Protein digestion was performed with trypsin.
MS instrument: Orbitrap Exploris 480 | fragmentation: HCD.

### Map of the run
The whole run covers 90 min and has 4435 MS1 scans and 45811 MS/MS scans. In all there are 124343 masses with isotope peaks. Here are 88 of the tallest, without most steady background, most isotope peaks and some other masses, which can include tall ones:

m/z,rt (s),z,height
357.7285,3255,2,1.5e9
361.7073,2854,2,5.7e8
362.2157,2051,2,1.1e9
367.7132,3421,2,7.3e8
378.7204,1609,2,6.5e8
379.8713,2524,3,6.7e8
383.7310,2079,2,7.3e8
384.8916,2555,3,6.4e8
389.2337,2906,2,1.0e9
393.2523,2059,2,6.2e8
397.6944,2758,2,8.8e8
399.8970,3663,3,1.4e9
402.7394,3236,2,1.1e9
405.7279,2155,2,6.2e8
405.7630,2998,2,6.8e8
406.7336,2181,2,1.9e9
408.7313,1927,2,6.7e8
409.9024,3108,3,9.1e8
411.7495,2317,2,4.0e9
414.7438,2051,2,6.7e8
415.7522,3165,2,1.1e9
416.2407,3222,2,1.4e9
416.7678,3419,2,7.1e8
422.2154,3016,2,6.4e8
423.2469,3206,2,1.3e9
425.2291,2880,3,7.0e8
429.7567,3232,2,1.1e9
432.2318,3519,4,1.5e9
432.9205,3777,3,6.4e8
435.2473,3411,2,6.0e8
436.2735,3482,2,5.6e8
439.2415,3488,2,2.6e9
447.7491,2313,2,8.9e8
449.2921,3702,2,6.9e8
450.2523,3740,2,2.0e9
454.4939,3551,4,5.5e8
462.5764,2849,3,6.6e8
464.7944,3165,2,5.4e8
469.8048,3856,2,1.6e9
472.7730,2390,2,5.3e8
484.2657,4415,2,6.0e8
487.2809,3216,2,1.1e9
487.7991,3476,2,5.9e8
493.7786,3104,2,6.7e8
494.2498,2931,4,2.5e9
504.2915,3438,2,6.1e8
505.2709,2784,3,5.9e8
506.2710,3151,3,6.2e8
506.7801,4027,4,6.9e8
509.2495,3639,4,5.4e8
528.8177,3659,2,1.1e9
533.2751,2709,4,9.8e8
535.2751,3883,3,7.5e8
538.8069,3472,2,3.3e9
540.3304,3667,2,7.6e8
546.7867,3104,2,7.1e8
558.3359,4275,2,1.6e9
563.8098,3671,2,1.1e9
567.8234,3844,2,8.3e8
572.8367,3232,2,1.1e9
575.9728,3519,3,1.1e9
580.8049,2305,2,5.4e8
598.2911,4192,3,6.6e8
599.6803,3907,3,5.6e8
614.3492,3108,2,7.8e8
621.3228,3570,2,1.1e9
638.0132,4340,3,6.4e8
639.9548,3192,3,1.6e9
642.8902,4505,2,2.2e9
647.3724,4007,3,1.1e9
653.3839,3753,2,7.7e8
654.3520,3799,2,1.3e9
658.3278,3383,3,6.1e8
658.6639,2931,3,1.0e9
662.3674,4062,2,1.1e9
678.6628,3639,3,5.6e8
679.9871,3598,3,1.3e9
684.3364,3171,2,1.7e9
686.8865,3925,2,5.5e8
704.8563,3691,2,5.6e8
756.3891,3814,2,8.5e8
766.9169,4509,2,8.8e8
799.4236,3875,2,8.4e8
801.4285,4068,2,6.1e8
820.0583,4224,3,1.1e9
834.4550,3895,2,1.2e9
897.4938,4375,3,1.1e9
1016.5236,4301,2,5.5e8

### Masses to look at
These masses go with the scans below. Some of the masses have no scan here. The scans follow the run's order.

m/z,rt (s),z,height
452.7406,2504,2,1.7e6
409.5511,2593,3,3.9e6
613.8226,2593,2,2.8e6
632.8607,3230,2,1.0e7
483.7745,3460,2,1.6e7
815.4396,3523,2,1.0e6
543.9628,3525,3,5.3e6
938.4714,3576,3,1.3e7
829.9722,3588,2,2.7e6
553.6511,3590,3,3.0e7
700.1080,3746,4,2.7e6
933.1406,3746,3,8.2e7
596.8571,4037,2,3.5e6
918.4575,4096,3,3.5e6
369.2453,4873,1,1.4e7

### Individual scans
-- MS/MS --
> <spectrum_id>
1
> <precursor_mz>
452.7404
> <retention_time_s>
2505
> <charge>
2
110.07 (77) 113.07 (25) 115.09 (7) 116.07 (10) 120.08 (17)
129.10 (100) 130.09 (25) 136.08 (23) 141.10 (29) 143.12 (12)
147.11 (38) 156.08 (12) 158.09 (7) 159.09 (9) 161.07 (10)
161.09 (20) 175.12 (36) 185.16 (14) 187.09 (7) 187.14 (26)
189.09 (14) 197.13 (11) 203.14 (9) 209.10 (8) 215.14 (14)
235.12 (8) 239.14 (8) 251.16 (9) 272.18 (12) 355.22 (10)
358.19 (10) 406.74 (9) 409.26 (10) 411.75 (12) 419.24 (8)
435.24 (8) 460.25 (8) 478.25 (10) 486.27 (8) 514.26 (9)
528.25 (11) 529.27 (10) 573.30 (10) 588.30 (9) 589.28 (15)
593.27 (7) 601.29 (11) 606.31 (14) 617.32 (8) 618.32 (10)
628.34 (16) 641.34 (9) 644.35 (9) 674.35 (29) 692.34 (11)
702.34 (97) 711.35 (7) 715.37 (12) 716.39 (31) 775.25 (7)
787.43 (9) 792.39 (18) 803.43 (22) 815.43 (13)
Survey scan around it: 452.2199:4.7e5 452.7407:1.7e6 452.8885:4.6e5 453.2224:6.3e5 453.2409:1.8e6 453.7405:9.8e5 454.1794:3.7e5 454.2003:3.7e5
Peptide: TSVREELA
Est. probability: 99%
Explained peaks: {"203.14": "y2", "617.32": "y5", "716.39": "y6", "803.43": "y7", "189.09": "b2", "573.30": "b5", "702.34": "b6", "815.43": "b7", "161.09": "a2", "674.35": "a6", "787.43": "a7", "514.26": "int(VREE)"}

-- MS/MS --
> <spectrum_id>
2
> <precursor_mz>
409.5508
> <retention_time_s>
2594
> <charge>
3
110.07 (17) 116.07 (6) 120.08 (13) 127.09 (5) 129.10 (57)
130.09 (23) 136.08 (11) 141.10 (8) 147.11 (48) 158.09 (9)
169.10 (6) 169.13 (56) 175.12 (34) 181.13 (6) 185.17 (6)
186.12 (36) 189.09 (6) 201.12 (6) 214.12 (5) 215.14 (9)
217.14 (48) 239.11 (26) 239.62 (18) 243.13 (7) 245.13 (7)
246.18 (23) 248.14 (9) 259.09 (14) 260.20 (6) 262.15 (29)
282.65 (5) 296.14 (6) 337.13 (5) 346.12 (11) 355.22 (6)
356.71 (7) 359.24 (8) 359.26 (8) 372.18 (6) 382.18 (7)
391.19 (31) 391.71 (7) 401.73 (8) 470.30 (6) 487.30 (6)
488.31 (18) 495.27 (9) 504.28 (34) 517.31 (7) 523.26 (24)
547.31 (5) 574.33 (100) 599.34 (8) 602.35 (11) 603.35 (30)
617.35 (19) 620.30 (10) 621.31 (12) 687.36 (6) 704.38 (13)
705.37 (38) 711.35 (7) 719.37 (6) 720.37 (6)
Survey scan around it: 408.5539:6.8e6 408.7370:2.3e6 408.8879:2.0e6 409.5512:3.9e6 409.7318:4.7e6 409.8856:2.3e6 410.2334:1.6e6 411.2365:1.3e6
Peptide: THGNLSEEIVK
Est. probability: 99%
Explained peaks: {"147.11": "y1", "246.18": "y2", "359.26": "y3", "488.31": "y4", "617.35": "y5", "704.38": "y6", "239.11": "b2", "296.14": "b3", "523.26": "b5", "129.10": "y1-H2O", "130.09": "y1-NH3", "470.30": "y4-H2O", "599.34": "y5-H2O", "687.36": "y6-NH3", "495.27": "a5", "346.12": "int(SEE)", "372.18": "int(EEI)", "110.07": "imm(H)"}
Looks chimeric with: KFESAGVIESR [z=3] - y1 175.12, y2 262.15, y3 391.19, y4 504.28, b6 620.30, b7 719.37

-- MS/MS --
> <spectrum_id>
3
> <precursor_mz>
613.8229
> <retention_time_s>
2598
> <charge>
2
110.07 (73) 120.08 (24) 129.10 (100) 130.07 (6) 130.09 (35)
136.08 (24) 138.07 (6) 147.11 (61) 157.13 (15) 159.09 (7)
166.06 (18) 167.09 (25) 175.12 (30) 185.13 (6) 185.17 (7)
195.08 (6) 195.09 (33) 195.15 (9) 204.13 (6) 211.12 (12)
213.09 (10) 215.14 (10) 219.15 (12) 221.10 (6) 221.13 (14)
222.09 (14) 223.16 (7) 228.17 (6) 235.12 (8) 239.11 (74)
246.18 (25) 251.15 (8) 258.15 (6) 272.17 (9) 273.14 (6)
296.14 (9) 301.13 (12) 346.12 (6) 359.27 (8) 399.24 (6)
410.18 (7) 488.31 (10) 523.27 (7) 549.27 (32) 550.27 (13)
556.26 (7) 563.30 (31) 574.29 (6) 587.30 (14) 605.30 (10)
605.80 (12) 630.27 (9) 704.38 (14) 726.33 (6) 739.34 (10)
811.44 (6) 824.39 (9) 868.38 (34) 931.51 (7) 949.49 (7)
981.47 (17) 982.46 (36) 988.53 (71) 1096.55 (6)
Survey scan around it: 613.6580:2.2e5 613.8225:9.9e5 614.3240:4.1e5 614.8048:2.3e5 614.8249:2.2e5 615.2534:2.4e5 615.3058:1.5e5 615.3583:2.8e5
Same neutral mass as scan 2, at another charge and at about the same time. The peaks in common include that scan's b2, b3, b5, y1, y2, y3, y4 and y6.
Peptide: THGNLSEEIVK
Est. probability: 99%
Explained peaks: {"147.11": "y1", "246.18": "y2", "359.27": "y3", "488.31": "y4", "704.38": "y6", "931.51": "y8", "988.53": "y9", "563.30": "y10++", "239.11": "b2", "296.14": "b3", "410.18": "b4", "523.27": "b5", "739.34": "b7", "868.38": "b8", "981.47": "b9", "129.10": "y1-H2O", "130.09": "y1-NH3", "228.17": "y2-H2O", "221.10": "b2-H2O", "211.12": "a2", "605.30": "precursor-NH3++", "167.09": "int(HG-CO)", "195.09": "int(HG)", "346.12": "int(SEE)", "110.07": "imm(H)"}

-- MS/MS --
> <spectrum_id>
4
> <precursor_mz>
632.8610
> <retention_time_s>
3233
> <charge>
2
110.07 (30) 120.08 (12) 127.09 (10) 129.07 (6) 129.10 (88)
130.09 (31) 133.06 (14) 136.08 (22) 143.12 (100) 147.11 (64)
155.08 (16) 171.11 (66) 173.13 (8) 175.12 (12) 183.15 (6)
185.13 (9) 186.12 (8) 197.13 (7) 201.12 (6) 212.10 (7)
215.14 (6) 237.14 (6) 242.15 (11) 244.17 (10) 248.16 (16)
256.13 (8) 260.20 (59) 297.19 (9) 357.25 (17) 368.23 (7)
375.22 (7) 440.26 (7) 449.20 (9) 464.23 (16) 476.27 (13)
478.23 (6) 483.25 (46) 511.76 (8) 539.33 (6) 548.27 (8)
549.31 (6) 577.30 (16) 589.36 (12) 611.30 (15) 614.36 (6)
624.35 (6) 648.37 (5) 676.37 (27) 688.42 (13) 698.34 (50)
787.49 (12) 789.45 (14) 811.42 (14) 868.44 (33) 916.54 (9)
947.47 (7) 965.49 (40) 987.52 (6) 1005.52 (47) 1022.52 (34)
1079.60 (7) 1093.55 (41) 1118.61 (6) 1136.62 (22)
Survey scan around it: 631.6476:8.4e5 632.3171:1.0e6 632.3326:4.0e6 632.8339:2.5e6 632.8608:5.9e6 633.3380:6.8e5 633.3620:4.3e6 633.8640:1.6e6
Peptide: no reliable match

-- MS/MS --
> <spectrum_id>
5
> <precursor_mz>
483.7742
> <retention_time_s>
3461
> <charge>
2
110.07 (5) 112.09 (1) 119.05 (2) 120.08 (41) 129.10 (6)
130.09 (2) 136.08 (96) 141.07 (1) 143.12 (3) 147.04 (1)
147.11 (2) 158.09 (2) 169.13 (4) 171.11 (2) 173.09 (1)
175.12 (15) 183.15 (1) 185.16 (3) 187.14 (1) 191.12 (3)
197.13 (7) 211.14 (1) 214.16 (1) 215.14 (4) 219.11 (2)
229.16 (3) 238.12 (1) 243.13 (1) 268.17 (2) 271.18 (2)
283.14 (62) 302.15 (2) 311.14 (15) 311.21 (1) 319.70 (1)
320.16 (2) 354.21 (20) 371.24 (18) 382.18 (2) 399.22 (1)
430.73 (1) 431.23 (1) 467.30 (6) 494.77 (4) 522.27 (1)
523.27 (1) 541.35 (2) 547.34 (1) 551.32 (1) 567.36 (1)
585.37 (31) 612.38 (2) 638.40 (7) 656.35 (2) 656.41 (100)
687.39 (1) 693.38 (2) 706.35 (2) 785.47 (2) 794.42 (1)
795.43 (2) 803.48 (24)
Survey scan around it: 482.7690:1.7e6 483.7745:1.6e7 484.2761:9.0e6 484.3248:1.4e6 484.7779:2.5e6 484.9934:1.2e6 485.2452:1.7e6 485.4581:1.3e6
Peptide: YFATLPVR
Est. probability: 98%
Explained peaks: {"175.12": "y1", "371.24": "y3", "585.37": "y5", "656.41": "y6", "803.48": "y7", "311.14": "b2", "382.18": "b3", "158.09": "y1-NH3", "354.21": "y3-NH3", "467.30": "y4-NH3", "567.36": "y5-H2O", "638.40": "y6-H2O", "319.70": "y6-H2O++", "785.47": "y7-H2O", "283.14": "a2", "169.13": "int(PV-CO)", "173.09": "int(AT)", "183.15": "int(LP-CO)", "187.14": "int(TL-CO)", "191.12": "int(FA-CO)", "197.13": "int(PV)", "211.14": "int(LP)", "215.14": "int(TL)", "219.11": "int(FA)", "302.15": "int(FAT-H2O)", "320.16": "int(FAT)", "112.09": "imm(R-NH3)", "120.08": "imm(F)", "136.08": "imm(Y)"}

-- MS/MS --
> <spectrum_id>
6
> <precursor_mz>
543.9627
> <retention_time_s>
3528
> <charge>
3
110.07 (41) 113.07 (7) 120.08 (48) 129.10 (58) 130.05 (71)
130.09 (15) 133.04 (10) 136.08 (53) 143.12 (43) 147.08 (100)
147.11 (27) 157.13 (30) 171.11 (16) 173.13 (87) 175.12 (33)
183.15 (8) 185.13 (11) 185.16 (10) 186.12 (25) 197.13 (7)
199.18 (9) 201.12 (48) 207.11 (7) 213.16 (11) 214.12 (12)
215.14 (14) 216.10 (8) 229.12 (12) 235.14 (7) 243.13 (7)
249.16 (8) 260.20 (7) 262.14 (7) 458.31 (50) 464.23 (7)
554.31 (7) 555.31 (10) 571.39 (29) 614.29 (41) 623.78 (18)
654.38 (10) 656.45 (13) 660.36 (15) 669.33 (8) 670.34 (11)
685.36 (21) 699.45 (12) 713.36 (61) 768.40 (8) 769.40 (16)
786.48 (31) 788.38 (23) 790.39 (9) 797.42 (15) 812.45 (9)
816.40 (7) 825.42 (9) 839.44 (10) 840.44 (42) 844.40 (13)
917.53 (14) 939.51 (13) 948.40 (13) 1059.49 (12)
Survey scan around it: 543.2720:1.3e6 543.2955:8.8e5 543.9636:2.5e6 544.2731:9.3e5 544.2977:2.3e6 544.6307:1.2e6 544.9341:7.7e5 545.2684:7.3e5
Peptide: RQEEAVMSQIGLLR
Est. probability: 99%
Explained peaks: {"175.12": "y1", "458.31": "y4", "571.39": "y5", "699.45": "y6", "786.48": "y7", "917.53": "y8", "614.29": "b5", "713.36": "b6", "844.40": "b7", "1059.49": "b9", "685.36": "a6", "816.40": "a7"}

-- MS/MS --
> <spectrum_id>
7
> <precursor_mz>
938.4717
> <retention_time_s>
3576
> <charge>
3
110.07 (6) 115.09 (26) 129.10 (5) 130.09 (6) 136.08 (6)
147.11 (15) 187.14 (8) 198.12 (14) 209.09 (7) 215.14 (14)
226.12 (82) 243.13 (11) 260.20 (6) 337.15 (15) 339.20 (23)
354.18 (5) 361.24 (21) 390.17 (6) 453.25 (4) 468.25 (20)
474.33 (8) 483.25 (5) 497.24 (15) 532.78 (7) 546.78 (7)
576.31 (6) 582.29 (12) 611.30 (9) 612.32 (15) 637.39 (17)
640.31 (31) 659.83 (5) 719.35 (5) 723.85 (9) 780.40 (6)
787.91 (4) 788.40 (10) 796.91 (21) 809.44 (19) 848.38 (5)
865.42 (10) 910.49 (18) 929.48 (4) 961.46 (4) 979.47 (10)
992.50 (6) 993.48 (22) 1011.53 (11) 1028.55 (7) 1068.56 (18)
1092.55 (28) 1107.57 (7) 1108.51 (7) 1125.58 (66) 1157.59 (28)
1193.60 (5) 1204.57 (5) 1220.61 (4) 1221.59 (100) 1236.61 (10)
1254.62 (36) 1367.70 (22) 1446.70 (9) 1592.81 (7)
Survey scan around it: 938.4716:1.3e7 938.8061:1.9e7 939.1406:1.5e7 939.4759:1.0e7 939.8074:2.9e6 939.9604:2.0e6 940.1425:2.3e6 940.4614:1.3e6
Peptide: IEM(+15.99)LHPQQVEPQLEGGTTGDYITIK
Est. probability: 99%
Explained peaks: {"147.11": "y1", "260.20": "y2", "361.24": "y3", "474.33": "y4", "637.39": "y5", "809.44": "y7", "910.49": "y8", "1011.53": "y9", "1068.56": "y10", "1125.58": "y11", "1254.62": "y12", "1367.70": "y13", "1592.81": "y15", "796.91": "y15++", "243.13": "b2", "390.17": "b3", "640.31": "b5", "865.42": "b7", "993.48": "b8", "497.24": "b8++", "1092.55": "b9", "546.78": "b9++", "1221.59": "b10", "611.30": "b10++", "659.83": "b11++", "1446.70": "b12", "723.85": "b12++", "780.40": "b13++", "129.10": "y1-H2O", "130.09": "y1-NH3", "1107.57": "y11-H2O", "1236.61": "y12-H2O", "787.91": "y15-H2O++", "788.40": "y15-NH3++", "576.31": "b5-CH4SO", "929.48": "b8-CH4SO", "1028.55": "b9-CH4SO", "1157.59": "b10-CH4SO", "1204.57": "b10-NH3", "215.14": "a2", "612.32": "a5", "1193.60": "a10", "198.12": "int(PQ-CO)", "226.12": "int(PQ)", "339.20": "int(PQL)", "354.18": "int(PQQ)", "453.25": "int(PQQV)", "468.25": "int(EPQL)", "582.29": "int(PQQVE)", "110.07": "imm(H)", "136.08": "imm(Y)"}

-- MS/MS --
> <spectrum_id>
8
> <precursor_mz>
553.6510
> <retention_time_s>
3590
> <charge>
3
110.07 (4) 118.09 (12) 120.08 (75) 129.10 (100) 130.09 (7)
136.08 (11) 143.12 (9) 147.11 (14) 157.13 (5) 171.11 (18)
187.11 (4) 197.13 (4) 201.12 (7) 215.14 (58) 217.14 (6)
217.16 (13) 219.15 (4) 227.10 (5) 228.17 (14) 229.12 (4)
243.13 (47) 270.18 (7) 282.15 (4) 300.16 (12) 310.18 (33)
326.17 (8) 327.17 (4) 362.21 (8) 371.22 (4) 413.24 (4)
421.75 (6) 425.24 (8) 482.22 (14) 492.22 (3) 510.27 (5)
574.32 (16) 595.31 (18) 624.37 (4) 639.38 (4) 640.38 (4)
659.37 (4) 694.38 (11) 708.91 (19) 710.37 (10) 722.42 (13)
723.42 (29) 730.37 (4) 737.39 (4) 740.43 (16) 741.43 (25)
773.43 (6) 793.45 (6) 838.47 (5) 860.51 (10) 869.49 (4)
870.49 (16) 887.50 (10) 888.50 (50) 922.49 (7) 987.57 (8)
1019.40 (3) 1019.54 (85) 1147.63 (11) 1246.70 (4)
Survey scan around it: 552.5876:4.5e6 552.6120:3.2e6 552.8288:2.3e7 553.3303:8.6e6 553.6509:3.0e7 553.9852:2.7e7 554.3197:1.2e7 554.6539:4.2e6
Peptide: IEVAVKPEVVLGDYK
Est. probability: 99%
Explained peaks: {"147.11": "y1", "310.18": "y2", "482.22": "y4", "595.31": "y5", "694.38": "y6", "793.45": "y7", "922.49": "y8", "1019.54": "y9", "510.27": "y9++", "1147.63": "y10", "574.32": "y10++", "1246.70": "y11", "659.37": "y12++", "708.91": "y13++", "773.43": "y14++", "243.13": "b2", "413.24": "b4", "129.10": "y1-H2O", "130.09": "y1-NH3", "425.24": "b8-NH3++", "215.14": "a2", "143.12": "int(VA-CO)", "171.11": "int(VA)", "201.12": "int(EV-CO)", "227.10": "int(PE)", "228.17": "int(VK)", "229.12": "int(EV)", "270.18": "int(VAV)", "282.15": "int(EVA-H2O)", "300.16": "int(EVA)", "326.17": "int(PEV)", "136.08": "imm(Y)"}

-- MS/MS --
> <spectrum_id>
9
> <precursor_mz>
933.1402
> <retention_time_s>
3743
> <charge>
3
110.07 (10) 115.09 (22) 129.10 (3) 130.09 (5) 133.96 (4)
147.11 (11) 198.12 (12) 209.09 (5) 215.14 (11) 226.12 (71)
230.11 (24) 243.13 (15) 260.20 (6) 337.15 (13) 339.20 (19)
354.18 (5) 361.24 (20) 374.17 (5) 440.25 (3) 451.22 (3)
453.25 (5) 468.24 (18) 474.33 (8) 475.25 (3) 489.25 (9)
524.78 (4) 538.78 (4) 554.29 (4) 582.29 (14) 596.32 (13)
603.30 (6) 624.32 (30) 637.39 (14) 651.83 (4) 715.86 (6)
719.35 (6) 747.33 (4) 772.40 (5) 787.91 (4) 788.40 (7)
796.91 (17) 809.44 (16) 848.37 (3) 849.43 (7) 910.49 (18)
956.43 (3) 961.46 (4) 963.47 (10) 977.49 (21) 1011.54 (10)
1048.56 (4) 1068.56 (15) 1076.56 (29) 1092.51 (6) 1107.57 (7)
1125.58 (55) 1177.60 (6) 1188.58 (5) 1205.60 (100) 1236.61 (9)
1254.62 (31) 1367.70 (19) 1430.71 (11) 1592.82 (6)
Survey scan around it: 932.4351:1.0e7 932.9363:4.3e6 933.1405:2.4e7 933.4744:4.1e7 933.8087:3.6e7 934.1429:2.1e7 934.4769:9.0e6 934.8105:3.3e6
Relative to scan 7, this peptide measures about 15.99 Da lighter. Shared peaks include scan 7's y8, y9, y10, y11, y12, y13, y15 and y15++. Moved by the same mass, divided by the ion's charge: scan 7's b3 to 374.17, b5 to 624.32, b7 to 849.43, b8 to 977.49, b8++ to 489.25.
Peptide: IEMLHPQQVEPQLEGGTTGDYITIK
Est. probability: 99%
Explained peaks: {"147.11": "y1", "260.20": "y2", "361.24": "y3", "474.33": "y4", "637.39": "y5", "809.44": "y7", "910.49": "y8", "1011.54": "y9", "1068.56": "y10", "1125.58": "y11", "1254.62": "y12", "1367.70": "y13", "1592.82": "y15", "796.91": "y15++", "243.13": "b2", "374.17": "b3", "624.32": "b5", "849.43": "b7", "977.49": "b8", "489.25": "b8++", "1076.56": "b9", "538.78": "b9++", "1205.60": "b10", "603.30": "b10++", "651.83": "b11++", "1430.71": "b12", "715.86": "b12++", "772.40": "b13++", "129.10": "y1-H2O", "130.09": "y1-NH3", "1107.57": "y11-H2O", "554.29": "y11-H2O++", "1236.61": "y12-H2O", "787.91": "y15-H2O++", "788.40": "y15-NH3++", "1188.58": "b10-NH3", "215.14": "a2", "596.32": "a5", "1048.56": "a9", "1177.60": "a10", "198.12": "int(PQ-CO)", "226.12": "int(PQ)", "339.20": "int(PQL)", "354.18": "int(PQQ)", "453.25": "int(PQQV)", "468.24": "int(EPQL)", "582.29": "int(PQQVE)", "110.07": "imm(H)"}

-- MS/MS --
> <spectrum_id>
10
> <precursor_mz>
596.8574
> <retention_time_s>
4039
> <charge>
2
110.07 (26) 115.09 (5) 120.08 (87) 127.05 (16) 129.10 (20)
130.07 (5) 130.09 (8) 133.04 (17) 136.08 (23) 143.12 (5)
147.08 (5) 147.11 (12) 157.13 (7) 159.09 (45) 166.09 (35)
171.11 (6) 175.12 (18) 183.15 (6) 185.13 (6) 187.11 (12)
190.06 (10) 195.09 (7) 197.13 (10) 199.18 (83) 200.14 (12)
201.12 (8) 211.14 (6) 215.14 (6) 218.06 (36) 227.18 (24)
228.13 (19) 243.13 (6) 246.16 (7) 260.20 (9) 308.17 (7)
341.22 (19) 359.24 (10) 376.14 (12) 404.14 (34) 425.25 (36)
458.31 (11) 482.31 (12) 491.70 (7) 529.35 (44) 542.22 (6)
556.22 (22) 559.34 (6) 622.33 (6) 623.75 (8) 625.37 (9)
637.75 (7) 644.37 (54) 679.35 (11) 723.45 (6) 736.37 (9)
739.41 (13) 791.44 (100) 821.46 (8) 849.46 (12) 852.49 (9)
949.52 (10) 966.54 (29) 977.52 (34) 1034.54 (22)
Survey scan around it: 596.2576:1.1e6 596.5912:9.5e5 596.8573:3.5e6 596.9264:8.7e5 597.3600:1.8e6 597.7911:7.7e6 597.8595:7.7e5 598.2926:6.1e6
Peptide: IINLNSIHGLV
Est. probability: 99%
Explained peaks: {"425.25": "y4", "625.37": "y6", "739.41": "y7", "852.49": "y8", "966.54": "y9", "227.18": "b2", "341.22": "b3", "949.52": "y9-NH3", "199.18": "a2", "308.17": "int(IHG)", "110.07": "imm(H)"}

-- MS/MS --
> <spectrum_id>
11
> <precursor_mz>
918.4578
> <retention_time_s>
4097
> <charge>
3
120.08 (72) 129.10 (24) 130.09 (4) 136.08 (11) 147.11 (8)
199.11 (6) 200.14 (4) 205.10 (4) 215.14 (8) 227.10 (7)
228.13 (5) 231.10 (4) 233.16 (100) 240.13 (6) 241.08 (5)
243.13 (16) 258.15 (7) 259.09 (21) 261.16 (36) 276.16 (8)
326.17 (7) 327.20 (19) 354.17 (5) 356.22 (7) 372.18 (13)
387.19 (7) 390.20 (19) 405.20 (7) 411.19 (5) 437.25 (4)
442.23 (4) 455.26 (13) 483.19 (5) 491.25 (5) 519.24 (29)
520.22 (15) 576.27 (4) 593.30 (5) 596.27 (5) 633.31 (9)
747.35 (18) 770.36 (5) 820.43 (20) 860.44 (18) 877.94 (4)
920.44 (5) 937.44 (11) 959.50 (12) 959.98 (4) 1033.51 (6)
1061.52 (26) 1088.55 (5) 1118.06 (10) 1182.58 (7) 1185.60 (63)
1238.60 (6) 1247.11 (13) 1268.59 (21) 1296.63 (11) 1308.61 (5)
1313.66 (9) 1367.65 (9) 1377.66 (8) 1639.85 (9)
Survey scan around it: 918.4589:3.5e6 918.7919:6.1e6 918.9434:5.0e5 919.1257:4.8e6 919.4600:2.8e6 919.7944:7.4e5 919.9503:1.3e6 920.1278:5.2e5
Peptide: FIEEIGFYDPTKQPEVLNIDEEK
Est. probability: 99%
Explained peaks: {"147.11": "y1", "276.16": "y2", "405.20": "y3", "633.31": "y5", "747.35": "y6", "860.44": "y7", "959.50": "y8", "1088.55": "y9", "1185.60": "y10", "593.30": "y10++", "1313.66": "y11", "1639.85": "y14", "820.43": "y14++", "877.94": "y15++", "1061.52": "y18++", "1118.06": "y19++", "1182.58": "y20++", "1247.11": "y21++", "261.16": "b2", "390.20": "b3", "519.24": "b4", "129.10": "y1-H2O", "130.09": "y1-NH3", "258.15": "y2-H2O", "387.19": "y3-H2O", "1296.63": "y11-NH3", "1238.60": "y21-NH3++", "233.16": "a2", "491.25": "a4", "199.11": "int(PT)", "200.14": "int(LN-CO)", "205.10": "int(GF)", "215.14": "int(IE-CO)", "227.10": "int(PE)", "228.13": "int(LN)", "231.10": "int(EE-CO)", "241.08": "int(EE-H2O)", "243.13": "int(IE)", "259.09": "int(EE)", "326.17": "int(PEV)", "327.20": "int(PTK)", "354.17": "int(IEE-H2O)", "372.18": "int(IEE)", "442.23": "int(DPTK)", "455.26": "int(PTKQ)", "483.19": "int(GFYD)", "120.08": "imm(F)", "136.08": "imm(Y)"}

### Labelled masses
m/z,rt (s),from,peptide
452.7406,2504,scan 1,TSVREELA
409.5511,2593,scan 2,THGNLSEEIVK
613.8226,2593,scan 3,THGNLSEEIVK
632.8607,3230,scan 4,unassigned
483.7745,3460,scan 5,YFATLPVR
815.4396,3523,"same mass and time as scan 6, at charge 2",RQEEAVMSQIGLLR
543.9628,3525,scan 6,RQEEAVMSQIGLLR
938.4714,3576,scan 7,IEM(+15.99)LHPQQVEPQLEGGTTGDYITIK
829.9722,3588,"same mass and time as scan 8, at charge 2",IEVAVKPEVVLGDYK
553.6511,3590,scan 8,IEVAVKPEVVLGDYK
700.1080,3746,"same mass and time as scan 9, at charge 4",IEMLHPQQVEPQLEGGTTGDYITIK
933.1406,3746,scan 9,IEMLHPQQVEPQLEGGTTGDYITIK
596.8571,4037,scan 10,IINLNSIHGLV
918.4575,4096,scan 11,FIEEIGFYDPTKQPEVLNIDEEK
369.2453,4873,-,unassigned